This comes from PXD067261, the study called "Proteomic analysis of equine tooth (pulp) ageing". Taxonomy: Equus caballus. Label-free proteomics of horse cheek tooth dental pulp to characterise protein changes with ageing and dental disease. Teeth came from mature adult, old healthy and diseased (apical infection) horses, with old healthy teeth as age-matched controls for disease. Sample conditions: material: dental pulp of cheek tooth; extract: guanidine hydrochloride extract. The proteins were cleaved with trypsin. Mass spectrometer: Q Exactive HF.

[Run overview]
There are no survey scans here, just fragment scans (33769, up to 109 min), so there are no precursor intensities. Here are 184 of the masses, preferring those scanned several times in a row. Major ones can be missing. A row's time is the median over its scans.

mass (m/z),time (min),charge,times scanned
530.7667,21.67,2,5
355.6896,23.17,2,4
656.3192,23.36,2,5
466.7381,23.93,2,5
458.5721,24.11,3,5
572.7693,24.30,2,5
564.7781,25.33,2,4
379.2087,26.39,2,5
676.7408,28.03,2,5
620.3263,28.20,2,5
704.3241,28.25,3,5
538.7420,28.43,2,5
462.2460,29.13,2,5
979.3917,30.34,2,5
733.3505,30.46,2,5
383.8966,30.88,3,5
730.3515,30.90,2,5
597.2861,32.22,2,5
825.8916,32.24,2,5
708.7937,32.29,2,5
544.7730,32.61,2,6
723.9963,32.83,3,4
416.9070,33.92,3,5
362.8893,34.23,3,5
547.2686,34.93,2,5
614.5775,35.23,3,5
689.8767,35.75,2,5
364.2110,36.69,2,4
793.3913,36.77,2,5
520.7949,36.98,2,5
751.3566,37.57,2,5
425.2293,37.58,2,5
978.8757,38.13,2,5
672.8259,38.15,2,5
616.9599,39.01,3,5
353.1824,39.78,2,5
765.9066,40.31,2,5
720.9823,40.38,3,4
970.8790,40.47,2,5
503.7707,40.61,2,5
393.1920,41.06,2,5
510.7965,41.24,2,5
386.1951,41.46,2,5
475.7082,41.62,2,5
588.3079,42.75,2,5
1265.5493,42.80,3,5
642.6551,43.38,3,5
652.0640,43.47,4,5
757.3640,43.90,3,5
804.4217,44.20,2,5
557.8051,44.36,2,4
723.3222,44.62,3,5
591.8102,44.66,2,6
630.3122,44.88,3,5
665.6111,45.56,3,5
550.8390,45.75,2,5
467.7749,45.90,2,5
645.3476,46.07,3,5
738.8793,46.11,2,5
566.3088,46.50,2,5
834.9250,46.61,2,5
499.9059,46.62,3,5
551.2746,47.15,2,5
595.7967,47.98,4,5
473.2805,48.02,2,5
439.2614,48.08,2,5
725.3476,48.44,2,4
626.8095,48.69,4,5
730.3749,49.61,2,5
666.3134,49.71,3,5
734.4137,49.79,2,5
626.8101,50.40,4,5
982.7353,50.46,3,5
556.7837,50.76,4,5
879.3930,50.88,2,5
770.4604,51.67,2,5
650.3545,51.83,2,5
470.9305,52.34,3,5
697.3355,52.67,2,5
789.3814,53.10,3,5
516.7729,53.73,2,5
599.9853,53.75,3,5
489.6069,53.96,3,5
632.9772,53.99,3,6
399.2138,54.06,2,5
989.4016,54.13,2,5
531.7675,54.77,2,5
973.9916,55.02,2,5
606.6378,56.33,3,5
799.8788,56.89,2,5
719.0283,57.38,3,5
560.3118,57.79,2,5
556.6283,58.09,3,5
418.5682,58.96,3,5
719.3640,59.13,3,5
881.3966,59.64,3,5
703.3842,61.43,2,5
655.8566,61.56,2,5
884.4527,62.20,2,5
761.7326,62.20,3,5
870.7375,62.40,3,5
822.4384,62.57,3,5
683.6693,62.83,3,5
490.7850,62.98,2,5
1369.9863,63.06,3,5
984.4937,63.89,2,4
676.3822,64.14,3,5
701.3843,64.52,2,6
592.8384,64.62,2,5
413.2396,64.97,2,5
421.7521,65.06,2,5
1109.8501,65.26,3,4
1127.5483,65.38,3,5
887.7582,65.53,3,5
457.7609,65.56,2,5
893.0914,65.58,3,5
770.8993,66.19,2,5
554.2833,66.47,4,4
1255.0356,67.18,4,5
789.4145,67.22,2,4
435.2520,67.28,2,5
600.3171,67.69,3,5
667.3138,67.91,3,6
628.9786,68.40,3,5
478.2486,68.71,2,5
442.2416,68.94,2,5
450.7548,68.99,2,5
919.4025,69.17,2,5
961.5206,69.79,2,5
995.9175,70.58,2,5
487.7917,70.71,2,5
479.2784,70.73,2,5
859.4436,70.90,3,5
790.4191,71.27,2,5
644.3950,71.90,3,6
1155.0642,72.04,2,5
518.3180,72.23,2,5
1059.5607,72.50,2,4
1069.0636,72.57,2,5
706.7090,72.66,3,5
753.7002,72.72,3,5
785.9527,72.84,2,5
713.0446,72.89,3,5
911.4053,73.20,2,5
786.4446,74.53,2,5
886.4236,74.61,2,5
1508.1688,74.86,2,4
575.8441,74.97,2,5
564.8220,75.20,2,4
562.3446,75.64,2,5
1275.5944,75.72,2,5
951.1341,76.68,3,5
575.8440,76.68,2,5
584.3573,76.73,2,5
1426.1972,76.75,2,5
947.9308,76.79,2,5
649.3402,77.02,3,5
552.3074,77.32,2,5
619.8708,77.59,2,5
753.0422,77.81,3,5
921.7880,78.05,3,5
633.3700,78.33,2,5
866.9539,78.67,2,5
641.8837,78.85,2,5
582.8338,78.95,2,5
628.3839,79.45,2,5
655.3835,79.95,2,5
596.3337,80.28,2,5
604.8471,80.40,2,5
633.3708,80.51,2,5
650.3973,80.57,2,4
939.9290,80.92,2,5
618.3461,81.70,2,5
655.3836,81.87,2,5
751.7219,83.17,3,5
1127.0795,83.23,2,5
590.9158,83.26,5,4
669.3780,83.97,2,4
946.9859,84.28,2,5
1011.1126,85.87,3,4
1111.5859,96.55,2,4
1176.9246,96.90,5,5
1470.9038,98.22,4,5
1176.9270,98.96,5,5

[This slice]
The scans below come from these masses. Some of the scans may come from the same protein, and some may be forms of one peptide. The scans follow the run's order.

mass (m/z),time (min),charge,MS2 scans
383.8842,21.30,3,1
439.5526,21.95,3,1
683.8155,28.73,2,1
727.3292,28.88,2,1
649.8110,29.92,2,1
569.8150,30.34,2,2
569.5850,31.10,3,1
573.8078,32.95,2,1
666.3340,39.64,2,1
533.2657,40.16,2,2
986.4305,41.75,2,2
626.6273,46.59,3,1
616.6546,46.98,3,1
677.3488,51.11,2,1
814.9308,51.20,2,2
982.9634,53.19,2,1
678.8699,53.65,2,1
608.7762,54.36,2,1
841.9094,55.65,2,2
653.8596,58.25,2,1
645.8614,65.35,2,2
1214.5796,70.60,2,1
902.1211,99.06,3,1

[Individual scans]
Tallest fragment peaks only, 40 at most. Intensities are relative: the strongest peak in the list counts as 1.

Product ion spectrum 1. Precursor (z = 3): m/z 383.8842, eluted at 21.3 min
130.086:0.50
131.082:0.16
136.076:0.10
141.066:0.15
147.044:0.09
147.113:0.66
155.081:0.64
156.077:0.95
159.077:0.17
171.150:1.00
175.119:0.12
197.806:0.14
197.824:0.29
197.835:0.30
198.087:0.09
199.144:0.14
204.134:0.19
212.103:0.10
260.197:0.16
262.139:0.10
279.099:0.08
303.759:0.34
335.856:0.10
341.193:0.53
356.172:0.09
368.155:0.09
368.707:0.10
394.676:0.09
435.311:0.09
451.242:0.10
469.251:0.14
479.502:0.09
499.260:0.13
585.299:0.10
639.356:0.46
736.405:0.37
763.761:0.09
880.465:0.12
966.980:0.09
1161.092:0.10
Marked peaks: 147.113: y1 +K | 204.134: y2 +G | 341.193: y3 +H | 469.251: y4 +Q | 639.356: y6 +GL | 736.405: y7 +P | 368.707: y7++ | 880.465: y9 +SG | 199.144: b2 +VV | 130.086: y1-NH3 | 451.242: y4-H2O | 171.150: a2 | 131.082: AS-CO internal | 141.066: AS-H2O internal | 155.081: GP internal | 159.077: AS internal | 212.103: GPG internal
Candidates: {"VVASGPGLQHGK": "99%"}

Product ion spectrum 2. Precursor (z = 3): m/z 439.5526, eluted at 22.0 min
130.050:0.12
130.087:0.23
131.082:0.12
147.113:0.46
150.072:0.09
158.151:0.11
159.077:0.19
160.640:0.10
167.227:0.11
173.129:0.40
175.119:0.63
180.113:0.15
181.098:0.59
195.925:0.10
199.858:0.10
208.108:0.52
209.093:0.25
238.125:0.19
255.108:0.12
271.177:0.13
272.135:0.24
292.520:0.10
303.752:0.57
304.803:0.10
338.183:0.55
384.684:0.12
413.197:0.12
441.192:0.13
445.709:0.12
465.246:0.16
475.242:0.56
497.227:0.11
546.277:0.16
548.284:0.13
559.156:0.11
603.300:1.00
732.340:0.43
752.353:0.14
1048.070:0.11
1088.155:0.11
Marked peaks: 175.119: y1 +R | 338.183: y2 +Y | 475.242: y3 +H | 238.125: y3++ | 546.277: y4 +A | 603.300: y5 +G | 732.340: y6 +E | 445.709: y8++ +GT | 208.108: b2-H2O | 209.093: b2-NH3 | 465.246: b5-H2O | 752.353: b8-H2O | 131.082: TG-CO internal | 159.077: TG internal
Candidates: {"QPVTGTEGAHYR with an M+1 precursor": "99%"}

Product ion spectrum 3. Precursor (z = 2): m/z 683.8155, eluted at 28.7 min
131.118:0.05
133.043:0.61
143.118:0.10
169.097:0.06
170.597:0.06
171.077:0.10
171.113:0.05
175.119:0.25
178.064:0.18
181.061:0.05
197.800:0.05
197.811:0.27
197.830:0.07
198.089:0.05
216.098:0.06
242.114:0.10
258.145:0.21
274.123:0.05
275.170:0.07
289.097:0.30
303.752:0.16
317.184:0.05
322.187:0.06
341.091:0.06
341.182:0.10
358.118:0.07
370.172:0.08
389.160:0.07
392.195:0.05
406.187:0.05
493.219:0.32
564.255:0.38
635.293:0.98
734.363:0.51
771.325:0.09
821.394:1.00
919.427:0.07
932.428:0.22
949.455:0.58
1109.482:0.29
Marked peaks: 175.119: y1 +R | 406.187: y3 +C[Carbamidomethyl]A | 493.219: y4 +S | 564.255: y5 +A | 635.293: y6 +A | 734.363: y7 +V | 821.394: y8 +S | 949.455: y9 +Q | 1109.482: y10 +C[Carbamidomethyl] | 258.145: b3 +SGL | 389.160: y3-NH3 | 932.428: y9-NH3 | 143.118: GL-CO internal | 171.113: GL internal | 198.089: QS-H2O internal | 216.098: QS internal | 274.123: LC[Carbamidomethyl] internal | 289.097: C[Carbamidomethyl]Q internal | 133.043: imm. C(cam)
Candidates: {"SGLC[Carbamidomethyl]QSVAASC[Carbamidomethyl]AR": "99%"}

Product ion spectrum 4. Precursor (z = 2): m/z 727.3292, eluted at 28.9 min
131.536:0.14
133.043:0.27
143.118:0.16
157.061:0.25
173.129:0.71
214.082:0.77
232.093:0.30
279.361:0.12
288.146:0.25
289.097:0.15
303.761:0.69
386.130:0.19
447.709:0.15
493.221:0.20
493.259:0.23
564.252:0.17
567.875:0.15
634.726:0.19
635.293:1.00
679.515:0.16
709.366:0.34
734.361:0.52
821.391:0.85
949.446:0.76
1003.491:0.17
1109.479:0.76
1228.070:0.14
Against scan 3, this peptide measures about 87.03 Da heavier. Recurring here: scan 3's y4, y5, y6, y7, y8, y9 and y10.
Marked peaks: 493.221: y4 | 564.252: y5 +A | 635.293: y6 +A | 734.361: y7 +V | 821.391: y8 +S | 949.446: y9 +Q | 1109.479: y10 +C[Carbamidomethyl] | 232.093: b3 +SSG | 157.061: b2-H2O | 214.082: b3-H2O | 289.097: C[Carbamidomethyl]Q internal | 133.043: imm. C(cam)
Candidates: {"SSGLC[Carbamidomethyl]QSVAASC[Carbamidomethyl]AR": "99%"}

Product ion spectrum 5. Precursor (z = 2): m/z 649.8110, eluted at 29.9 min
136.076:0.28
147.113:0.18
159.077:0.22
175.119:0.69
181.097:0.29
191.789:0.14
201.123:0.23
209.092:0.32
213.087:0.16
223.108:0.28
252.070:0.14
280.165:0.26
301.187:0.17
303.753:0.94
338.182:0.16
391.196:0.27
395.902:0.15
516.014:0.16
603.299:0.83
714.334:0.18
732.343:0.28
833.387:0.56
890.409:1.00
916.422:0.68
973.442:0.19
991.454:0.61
Marked peaks: 175.119: y1 +R | 338.182: y2 +Y | 603.299: y5 +GAH | 732.343: y6 +E | 833.387: y7 +T | 890.409: y8 +G | 991.454: y9 +T | 209.092: b2 +[Gln->pyro-Glu]-QP | 714.334: y6-H2O | 973.442: y9-H2O | 391.196: b4-H2O | 181.097: a2 | 280.165: a3 | 159.077: TG internal | 201.123: VT internal | 136.076: imm. Y
Candidates: {"[Gln->pyro-Glu]-QPVTGTEGAHYR": "99%"}

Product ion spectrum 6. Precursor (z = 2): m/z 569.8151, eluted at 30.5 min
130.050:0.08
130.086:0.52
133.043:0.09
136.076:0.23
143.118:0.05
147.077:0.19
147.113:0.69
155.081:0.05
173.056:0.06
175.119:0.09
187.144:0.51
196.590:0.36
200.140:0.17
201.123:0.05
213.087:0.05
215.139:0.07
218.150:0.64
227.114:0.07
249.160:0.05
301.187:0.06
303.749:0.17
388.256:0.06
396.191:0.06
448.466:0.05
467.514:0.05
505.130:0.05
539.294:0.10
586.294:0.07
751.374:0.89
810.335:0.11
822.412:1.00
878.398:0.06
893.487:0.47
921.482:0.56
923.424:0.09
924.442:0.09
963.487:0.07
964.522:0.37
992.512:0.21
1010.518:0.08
Marked peaks: 147.113: y1 +K | 218.150: y2 +A | 388.256: y4 +AV | 539.294: b5 | 751.374: b7 +PD | 822.412: b8 +A | 921.482: b9 +V | 992.512: b10 +A | 130.086: y1-NH3 | 200.140: y2-H2O | 201.123: y2-NH3 | 155.081: a2 | 893.487: a9 | 964.522: a10 | 213.087: PD internal
Candidates: {"[Gln->pyro-Glu]-QAISRPDAVAK": "99%"}

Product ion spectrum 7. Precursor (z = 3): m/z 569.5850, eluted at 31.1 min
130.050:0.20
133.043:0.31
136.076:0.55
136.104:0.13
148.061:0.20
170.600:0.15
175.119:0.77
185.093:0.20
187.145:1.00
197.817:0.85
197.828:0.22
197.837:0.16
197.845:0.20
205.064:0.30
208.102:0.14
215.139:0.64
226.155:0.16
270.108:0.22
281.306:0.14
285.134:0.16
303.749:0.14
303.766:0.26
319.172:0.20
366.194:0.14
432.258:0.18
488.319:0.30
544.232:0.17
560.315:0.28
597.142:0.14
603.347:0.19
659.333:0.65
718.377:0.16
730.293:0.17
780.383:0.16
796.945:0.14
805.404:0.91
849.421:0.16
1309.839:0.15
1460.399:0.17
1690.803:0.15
Marked peaks: 175.119: y1 +R | 319.172: y3 +SG | 432.258: y4 +L | 560.315: y5 +Q | 285.134: b2 +HF | 544.232: b4 +VC[Carbamidomethyl] | 730.293: b6 +EG | 366.194: b3-H2O | 133.043: imm. C(cam)
Candidates: {"HFVC[Carbamidomethyl]EGC[Carbamidomethyl]EQQLSGR": "99%"}
Likely interfering peptide: M[Oxidation]GESDDSILR (2+), giving 205.064: b2 | 488.319: y4 | 603.347: y5 | 718.377: y6 | 805.404: y7

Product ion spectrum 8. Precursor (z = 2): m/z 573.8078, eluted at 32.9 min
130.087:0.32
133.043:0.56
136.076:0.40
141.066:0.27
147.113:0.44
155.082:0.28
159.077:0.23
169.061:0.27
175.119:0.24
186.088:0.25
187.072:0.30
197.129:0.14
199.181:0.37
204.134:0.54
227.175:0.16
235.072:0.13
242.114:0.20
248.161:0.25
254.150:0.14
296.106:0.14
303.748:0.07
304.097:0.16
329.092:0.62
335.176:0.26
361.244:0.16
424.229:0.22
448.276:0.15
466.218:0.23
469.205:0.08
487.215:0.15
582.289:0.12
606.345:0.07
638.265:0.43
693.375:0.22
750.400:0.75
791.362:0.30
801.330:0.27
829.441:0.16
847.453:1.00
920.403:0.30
Marked peaks: 147.113: y1 +K | 248.161: y2 +T | 361.244: y3 +L | 448.276: y4 +S | 606.345: y6 +SA | 693.375: y7 +S | 750.400: y8 +G | 847.453: y9 +P | 424.229: y9++ | 187.072: b2 +AD | 130.087: y1-NH3 | 829.441: y9-H2O | 169.061: b2-H2O | 159.077: a2 | 155.082: PG internal | 242.114: PGS internal | 487.215: PGSSAS internal
Candidates: {"ADLPGSSASLTK": "90%"}
Likely interfering peptide: EGC[Carbamidomethyl]YGDMMGK (2+), giving 204.134: y2 | 335.176: y3 | 466.218: y4 | 638.265: y6 | 801.330: y7

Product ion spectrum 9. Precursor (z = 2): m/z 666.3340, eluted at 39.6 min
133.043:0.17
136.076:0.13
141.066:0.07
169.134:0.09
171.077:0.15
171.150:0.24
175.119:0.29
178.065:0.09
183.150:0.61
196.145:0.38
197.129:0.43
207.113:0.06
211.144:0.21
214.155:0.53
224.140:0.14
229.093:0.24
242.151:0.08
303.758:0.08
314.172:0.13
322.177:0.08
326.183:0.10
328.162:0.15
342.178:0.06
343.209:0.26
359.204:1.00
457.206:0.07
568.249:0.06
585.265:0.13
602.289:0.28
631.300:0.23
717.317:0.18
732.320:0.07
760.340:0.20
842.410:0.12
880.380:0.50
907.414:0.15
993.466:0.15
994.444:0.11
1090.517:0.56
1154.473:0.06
Marked peaks: 175.119: y1 +R | 359.204: y3 +PS | 602.289: y5 +QD | 717.317: y6 +D | 880.380: y7 +Y | 993.466: y8 +I | 1090.517: y9 +P | 242.151: b2 +QL | 342.178: y3-NH3 | 457.206: y4-NH3 | 585.265: y5-NH3 | 224.140: b2-H2O | 322.177: b3-NH3 | 214.155: a2 | 183.150: LP-CO internal | 211.144: LP internal | 732.320: PIYDQD internal | 136.076: imm. Y
Candidates: {"QLPIYDQDPSR": "99%"}
Likely interfering peptide: NNVEQVC[Carbamidomethyl]C[Carbamidomethyl]SFEC[Carbamidomethyl]QPAR (3+), giving 229.093: b2 | 328.162: b3 | 343.209: y3 | 631.300: y5 | 760.340: y6 | 907.414: y7 | 994.444: y8 | 1154.473: y9

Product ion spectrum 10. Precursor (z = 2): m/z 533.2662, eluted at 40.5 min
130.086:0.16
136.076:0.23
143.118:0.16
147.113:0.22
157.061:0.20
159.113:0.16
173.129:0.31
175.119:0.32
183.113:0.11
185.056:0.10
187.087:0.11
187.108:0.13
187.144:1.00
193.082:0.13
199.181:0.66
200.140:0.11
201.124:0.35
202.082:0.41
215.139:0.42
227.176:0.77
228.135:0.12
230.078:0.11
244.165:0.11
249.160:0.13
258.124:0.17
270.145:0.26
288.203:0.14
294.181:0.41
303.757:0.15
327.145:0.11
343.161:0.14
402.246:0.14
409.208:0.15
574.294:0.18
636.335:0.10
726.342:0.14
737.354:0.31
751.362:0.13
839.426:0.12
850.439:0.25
Marked peaks: 147.113: y1 +K | 294.181: y2 +F | 409.208: y3 +D | 636.335: y5 +NI | 751.362: y6 +D | 202.082: b2 +SN | 130.086: y1-NH3 | 185.056: b2-NH3
Candidates: {"SNLDNIDFK": "99%"}

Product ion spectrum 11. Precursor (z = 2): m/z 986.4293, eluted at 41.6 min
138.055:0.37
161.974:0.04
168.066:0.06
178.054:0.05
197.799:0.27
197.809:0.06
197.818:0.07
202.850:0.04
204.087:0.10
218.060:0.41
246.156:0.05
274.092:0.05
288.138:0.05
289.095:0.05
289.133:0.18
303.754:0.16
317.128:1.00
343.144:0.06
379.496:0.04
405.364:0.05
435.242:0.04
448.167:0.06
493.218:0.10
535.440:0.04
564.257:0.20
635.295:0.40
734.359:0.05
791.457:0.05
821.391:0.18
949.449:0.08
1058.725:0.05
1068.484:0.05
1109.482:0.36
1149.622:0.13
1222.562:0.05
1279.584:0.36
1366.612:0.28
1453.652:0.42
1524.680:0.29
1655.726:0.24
Against scan 4, the neutral mass is about 518.20 Da heavier. Shared peaks include scan 4's y4, y5, y6, y7, y8, y9 and y10.
Marked peaks: 246.156: y2 +AR | 493.218: y4 +SC[Carbamidomethyl] | 564.257: y5 +A | 635.295: y6 +A | 734.359: y7 +V | 821.391: y8 +S | 949.449: y9 +Q | 1109.482: y10 +C[Carbamidomethyl] | 1222.562: y11 +L | 1279.584: y12 +G | 1366.612: y13 +S | 1453.652: y14 +S | 1524.680: y15 +A | 1655.726: y16 +M | 218.060: b2 +C[Carbamidomethyl]G | 317.128: b3 +V | 448.167: b4 +M | 289.133: a3 | 288.138: GVM internal | 289.095: C[Carbamidomethyl]Q internal
Candidates: {"C[Carbamidomethyl]GVMASSGLC[Carbamidomethyl]QSVAASC[Carbamidomethyl]AR": "99%"}

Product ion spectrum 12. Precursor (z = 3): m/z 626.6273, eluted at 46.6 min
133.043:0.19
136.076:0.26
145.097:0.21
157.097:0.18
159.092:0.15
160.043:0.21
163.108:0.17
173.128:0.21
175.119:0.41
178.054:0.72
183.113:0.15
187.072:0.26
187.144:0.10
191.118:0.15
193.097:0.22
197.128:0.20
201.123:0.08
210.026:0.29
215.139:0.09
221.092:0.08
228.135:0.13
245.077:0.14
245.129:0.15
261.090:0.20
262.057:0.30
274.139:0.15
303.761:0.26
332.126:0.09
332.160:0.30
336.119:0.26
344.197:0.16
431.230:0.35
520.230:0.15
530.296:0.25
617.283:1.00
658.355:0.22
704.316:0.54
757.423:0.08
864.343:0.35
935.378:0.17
Marked peaks: 175.119: y1 +R | 520.230: y4 +NAC[Carbamidomethyl] | 617.283: y5 +P | 704.316: y6 +S | 864.343: y7 +C[Carbamidomethyl] | 935.378: y8 +A | 332.160: b3 +SPF | 431.230: b4 +V | 530.296: b5 +V | 658.355: b6 +Q | 757.423: b7 +V | 157.097: a2 | 187.072: GE internal | 228.135: VQ internal | 245.129: PF internal | 344.197: PFV internal | 133.043: imm. C(cam)
Candidates: {"SPFVVQVGEAC[Carbamidomethyl]SPNAC[Carbamidomethyl]R": "99%"}

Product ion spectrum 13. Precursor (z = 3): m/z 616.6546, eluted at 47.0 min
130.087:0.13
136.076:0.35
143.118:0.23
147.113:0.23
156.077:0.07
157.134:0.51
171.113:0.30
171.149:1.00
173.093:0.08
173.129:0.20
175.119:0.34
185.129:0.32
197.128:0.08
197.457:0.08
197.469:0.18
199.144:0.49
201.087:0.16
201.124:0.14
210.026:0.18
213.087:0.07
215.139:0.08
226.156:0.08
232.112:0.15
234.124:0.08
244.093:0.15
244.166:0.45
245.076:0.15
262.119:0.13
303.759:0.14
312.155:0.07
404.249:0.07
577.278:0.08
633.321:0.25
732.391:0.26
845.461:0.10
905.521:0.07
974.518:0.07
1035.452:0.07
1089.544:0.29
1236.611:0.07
Marked peaks: 147.113: y1 +K | 404.249: y3 +EK | 633.321: y5 +ND | 732.391: y6 +V | 974.518: y8 +EI | 1089.544: y9 +D | 1236.611: y10 +F | 199.144: b2 +VV | 130.087: y1-NH3 | 171.149: a2
Candidates: {"VVVAENFDEIVNDEKK": "99%"}

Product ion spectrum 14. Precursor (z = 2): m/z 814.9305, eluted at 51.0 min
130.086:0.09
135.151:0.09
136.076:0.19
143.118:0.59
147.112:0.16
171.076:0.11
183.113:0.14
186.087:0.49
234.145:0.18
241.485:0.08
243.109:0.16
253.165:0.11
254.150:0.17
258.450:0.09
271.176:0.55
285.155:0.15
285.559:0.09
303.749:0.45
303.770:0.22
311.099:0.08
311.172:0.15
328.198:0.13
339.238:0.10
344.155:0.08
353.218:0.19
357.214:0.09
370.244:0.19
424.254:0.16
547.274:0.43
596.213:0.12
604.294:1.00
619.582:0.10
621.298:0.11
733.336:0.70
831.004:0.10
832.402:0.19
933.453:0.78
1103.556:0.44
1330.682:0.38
Marked peaks: 147.112: y1 +K | 234.145: y2 +S | 547.274: y5 +PSE | 604.294: y6 +G | 733.336: y7 +E | 832.402: y8 +V | 933.453: y9 +T | 1103.556: y11 +GI | 1330.682: y14 +GGL | 186.087: b3 +GAG | 130.086: y1-NH3 | 285.155: GIGG internal
Candidates: {"GAGIGGLGITVEGPSESK": "99%"}

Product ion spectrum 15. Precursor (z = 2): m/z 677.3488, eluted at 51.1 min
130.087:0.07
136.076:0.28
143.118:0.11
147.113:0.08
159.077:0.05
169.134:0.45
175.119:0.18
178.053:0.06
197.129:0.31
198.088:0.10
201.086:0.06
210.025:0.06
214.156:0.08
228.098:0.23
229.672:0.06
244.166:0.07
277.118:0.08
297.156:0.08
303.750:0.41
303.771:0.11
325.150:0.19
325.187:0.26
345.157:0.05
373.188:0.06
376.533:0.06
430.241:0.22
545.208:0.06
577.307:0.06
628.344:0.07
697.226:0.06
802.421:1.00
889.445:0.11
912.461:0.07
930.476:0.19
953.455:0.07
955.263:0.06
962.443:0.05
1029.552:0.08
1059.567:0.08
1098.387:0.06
Marked peaks: 175.119: y1 +R | 430.241: y4 +PSA | 577.307: y5 +F | 802.421: y7 +PQ | 930.476: y8 +Q | 1029.552: y9 +V | 228.098: b2 +[Acetyl]-AN | 325.150: b3 +P | 912.461: y8-H2O | 297.156: a3 | 325.187: PVQ internal | 373.188: PQF internal
Candidates: {"[Acetyl]-ANPVQPQFPSAR": "99%"}

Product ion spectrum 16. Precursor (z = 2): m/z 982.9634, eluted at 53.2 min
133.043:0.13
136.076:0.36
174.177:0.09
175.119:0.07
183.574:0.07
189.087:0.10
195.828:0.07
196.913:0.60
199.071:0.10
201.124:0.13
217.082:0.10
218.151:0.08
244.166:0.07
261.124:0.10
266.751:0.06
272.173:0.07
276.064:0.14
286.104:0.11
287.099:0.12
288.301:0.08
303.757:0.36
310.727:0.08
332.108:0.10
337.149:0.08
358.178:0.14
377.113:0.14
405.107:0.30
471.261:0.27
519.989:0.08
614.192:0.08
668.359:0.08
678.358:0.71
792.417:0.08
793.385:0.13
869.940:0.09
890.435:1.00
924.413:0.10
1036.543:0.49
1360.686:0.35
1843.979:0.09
Marked peaks: 175.119: y1 +R | 272.173: y2 +P | 678.358: y6 | 793.385: y7 +N[Deamidated] | 890.435: y8 +P | 1360.686: y12 | 201.124: a2 | 358.178: PPY internal | 377.113: TC[Carbamidomethyl]D internal | 471.261: PPYI internal | 133.043: imm. C(cam) | 136.076: imm. Y
Candidates: {"EVTC[Carbamidomethyl]DPPYIPN[Deamidated]GVYSPR": "75%", "anything else": "25%"}

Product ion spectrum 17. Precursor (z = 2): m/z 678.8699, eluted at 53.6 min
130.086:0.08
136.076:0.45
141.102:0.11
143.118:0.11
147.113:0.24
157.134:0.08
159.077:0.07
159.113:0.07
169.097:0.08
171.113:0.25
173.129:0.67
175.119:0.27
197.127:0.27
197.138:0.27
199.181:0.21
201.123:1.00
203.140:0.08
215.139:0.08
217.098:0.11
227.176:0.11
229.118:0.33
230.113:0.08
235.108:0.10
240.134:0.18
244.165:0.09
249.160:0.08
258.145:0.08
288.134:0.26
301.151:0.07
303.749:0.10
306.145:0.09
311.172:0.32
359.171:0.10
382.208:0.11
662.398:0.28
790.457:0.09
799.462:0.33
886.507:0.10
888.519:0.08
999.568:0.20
Marked peaks: 175.119: y1 +R | 662.398: y5 | 799.462: y6 +H | 999.568: y8 +SL | 229.118: b2 +DL | 201.123: a2
Candidates: {"DLESLHQFVLR": "98%"}

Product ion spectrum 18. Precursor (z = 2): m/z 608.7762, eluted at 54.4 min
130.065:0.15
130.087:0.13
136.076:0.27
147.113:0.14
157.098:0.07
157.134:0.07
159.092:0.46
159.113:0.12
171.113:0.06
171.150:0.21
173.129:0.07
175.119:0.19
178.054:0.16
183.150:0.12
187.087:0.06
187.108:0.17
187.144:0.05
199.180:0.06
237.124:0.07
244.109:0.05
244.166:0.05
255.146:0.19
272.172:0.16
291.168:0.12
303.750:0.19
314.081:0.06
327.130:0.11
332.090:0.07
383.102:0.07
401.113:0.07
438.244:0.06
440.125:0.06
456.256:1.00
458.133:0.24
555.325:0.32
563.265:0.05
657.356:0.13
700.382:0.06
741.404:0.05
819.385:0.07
Marked peaks: 175.119: y1 +R | 272.172: y2 +P | 456.256: y4 +PS | 555.325: y5 +V | 741.404: y6 +W | 332.090: b3 +C[Pyro-carbamidomethyl]TS | 255.146: y2-NH3 | 438.244: y4-H2O | 314.081: b3-H2O | 401.113: b4-H2O | 458.133: b5-H2O | 244.109: GW internal | 159.092: imm. W
Candidates: {"C[Pyro-carbamidomethyl]TSSGWVPSPR": "70%", "anything else": "30%"}

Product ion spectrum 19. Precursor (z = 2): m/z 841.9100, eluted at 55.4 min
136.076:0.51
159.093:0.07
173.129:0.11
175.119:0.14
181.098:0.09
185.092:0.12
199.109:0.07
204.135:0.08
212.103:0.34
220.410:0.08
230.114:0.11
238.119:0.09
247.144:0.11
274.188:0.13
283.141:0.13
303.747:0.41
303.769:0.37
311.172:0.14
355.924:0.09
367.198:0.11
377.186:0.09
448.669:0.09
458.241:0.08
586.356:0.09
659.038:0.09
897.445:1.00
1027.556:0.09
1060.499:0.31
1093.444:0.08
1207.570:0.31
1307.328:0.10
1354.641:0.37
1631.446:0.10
Marked peaks: 175.119: y1 +R | 274.188: y2 +V | 897.445: y8 | 1060.499: y9 +Y | 1207.570: y10 +F | 1354.641: y11 +F | 230.114: b2 +QT | 212.103: b2-H2O | 311.172: b3-H2O | 458.241: b4-H2O | 247.144: VF internal | 283.141: PAN internal | 136.076: imm. Y
Candidates: {"QTVFFYPANPDEVR": "99%"}

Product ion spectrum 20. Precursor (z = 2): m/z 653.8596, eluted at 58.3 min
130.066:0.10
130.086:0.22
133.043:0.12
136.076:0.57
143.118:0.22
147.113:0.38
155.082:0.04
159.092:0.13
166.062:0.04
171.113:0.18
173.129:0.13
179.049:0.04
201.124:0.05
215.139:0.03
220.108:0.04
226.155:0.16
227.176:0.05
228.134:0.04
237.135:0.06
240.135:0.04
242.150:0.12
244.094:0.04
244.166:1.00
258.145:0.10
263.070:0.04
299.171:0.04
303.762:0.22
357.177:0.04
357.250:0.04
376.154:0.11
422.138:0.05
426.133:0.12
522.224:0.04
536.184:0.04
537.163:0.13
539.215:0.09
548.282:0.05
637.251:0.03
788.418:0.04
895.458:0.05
Marked peaks: 147.113: y1 +K | 244.166: y2 +P | 357.250: y3 +I | 895.458: y7 | 171.113: b2 +LG | 130.086: y1-NH3 | 226.155: y2-H2O | 143.118: a2 | 227.176: LI internal | 242.150: LQ internal | 263.070: M[Oxidation]D internal | 299.171: GLQ internal | 376.154: M[Oxidation]DL internal | 426.133: YM[Oxidation]D internal | 539.215: YM[Oxidation]DL internal | 136.076: imm. Y
Candidates: {"LGLQYM[Oxidation]DLIPK": "98%"}

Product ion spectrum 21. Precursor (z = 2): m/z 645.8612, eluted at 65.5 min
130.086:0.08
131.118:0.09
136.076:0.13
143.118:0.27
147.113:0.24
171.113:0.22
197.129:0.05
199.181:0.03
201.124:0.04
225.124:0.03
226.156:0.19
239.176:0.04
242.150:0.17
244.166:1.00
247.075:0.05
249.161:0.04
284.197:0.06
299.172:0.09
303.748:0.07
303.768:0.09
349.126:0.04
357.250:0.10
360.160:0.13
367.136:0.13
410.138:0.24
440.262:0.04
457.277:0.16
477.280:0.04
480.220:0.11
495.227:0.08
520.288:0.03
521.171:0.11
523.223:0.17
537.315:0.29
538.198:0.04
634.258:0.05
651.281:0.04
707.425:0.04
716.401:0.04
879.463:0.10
Against scan 20, the neutral mass is about 16.00 Da lighter. Shared peaks include that scan's b2, y1, y2 and y3. Shifted by that mass: scan 20's y7 to 879.463.
Marked peaks: 147.113: y1 +K | 244.166: y2 +P | 357.250: y3 +I | 716.401: y6 +MDL | 879.463: y7 +Y | 171.113: b2 +LG | 284.197: b3 +L | 130.086: y1-NH3 | 226.156: y2-H2O | 143.118: a2 | 242.150: LQ internal | 247.075: MD internal | 299.172: GLQ internal | 360.160: MDL internal | 410.138: YMD internal | 523.223: YMDL internal | 538.198: QYMD internal | 136.076: imm. Y
Candidates: {"LGLQYMDLIPK": "99%"}
Likely interfering peptide: DNHLLGTFDLTGIPPAPR (3+), giving 367.136: b3 | 440.262: y4 | 480.220: b4 | 537.315: y5 | 707.425: y7

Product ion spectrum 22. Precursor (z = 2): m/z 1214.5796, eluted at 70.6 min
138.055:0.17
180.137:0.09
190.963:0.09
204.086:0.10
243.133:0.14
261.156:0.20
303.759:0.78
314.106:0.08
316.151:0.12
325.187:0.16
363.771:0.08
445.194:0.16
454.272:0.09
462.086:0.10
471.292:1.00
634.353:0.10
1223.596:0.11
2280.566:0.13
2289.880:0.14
Marked peaks: 261.156: y2 +NK | 471.292: y4 +PL | 634.353: y5 +Y | 1223.596: y10 | 316.151: b3 +SDI | 445.194: b4 +E | 454.272: y4-NH3 | 243.133: IE internal | 325.187: PLN internal
Candidates: {"SDIEIENGFISEPDFTYPLNK": "90%"}

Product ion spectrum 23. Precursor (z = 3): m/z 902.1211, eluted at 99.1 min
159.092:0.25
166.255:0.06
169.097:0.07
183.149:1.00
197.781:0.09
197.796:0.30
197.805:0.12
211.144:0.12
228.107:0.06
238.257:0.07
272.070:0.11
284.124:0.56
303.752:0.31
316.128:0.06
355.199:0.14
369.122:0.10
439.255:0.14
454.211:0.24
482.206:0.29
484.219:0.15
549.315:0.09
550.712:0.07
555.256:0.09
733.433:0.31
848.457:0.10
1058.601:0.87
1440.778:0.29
Marked peaks: 549.315: y5 | 733.433: y7 +AI | 848.457: y8 +D | 1058.601: y10 +PI | 1440.778: y14 | 272.070: b2 +[Gln->pyro-Glu]-QC[Carbamidomethyl] | 369.122: b3 +P | 482.206: b4 +I | 454.211: a4 | 284.124: DPA internal | 439.255: PIID internal | 484.219: PAWE internal | 555.256: PAWEA internal | 159.092: imm. W
Candidates: {"[Gln->pyro-Glu]-QC[Carbamidomethyl]PIIDPAWEAPEGVPIDAIIFGGR": "90%"}

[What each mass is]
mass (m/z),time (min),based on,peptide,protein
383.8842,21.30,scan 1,VVASGPGLQHGK,FLNB
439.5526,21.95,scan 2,QPVTGTEGAHYR with an M+1 precursor,LMCD1
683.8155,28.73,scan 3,SGLC[Carbamidomethyl]QSVAASC[Carbamidomethyl]AR,MFAP2
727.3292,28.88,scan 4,SSGLC[Carbamidomethyl]QSVAASC[Carbamidomethyl]AR,MFAP2
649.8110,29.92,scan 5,[Gln->pyro-Glu]-QPVTGTEGAHYR,LMCD1
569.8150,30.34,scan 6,[Gln->pyro-Glu]-QAISRPDAVAK,IGHM
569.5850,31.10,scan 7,HFVC[Carbamidomethyl]EGC[Carbamidomethyl]EQQLSGR,LMCD1
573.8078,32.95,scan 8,ADLPGSSASLTK,SORBS2
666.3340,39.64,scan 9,QLPIYDQDPSR,LMCD1
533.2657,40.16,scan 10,SNLDNIDFK,Adenylosuccinate lyase (K9K2I6)
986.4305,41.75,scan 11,C[Carbamidomethyl]GVMASSGLC[Carbamidomethyl]QSVAASC[Carbamidomethyl]AR,MFAP2
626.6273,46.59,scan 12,SPFVVQVGEAC[Carbamidomethyl]SPNAC[Carbamidomethyl]R,FLNB
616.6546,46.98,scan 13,VVVAENFDEIVNDEKK,PDIA3
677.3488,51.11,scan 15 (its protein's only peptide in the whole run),[Acetyl]-ANPVQPQFPSAR,TRARG1 (rests on one peptide)
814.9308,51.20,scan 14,GAGIGGLGITVEGPSESK,FLNB
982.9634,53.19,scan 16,EVTC[Carbamidomethyl]DPPYIPN[Deamidated]GVYSPR (uncertain),"CFH, if the peptide is right"
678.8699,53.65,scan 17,DLESLHQFVLR,TXNDC5
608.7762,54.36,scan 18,C[Pyro-carbamidomethyl]TSSGWVPSPR (uncertain),"CFH, if the peptide is right"
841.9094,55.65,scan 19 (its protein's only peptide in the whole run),QTVFFYPANPDEVR,ARSA (rests on one peptide)
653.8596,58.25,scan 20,LGLQYM[Oxidation]DLIPK,LMCD1
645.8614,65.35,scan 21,LGLQYMDLIPK,LMCD1
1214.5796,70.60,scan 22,SDIEIENGFISEPDFTYPLNK,CFH
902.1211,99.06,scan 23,[Gln->pyro-Glu]-QC[Carbamidomethyl]PIIDPAWEAPEGVPIDAIIFGGR,PCK2

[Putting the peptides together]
- Scans 1, 12 and 14: 3 peptides of Filamin B (FLNB, A0A5F5PVA4). These scans cover residues 440-456, 1136-1147 and 1355-1372 of its 2633 residues.
- Scans 2, 5, 7, 9, 20 and 21: 4 peptides of LIM and cysteine-rich domains protein 1 (LMCD1, A0A9L0SPP5). These scans cover residues 152-162, 165-176, 183-193 and 353-366 of its 386 residues.
- Scans 3, 4 and 11: 3 peptides of Microfibril associated protein 2 (MFAP2, A0A9L0T4M4). These scans cover residues 230-248 of its 253 residues.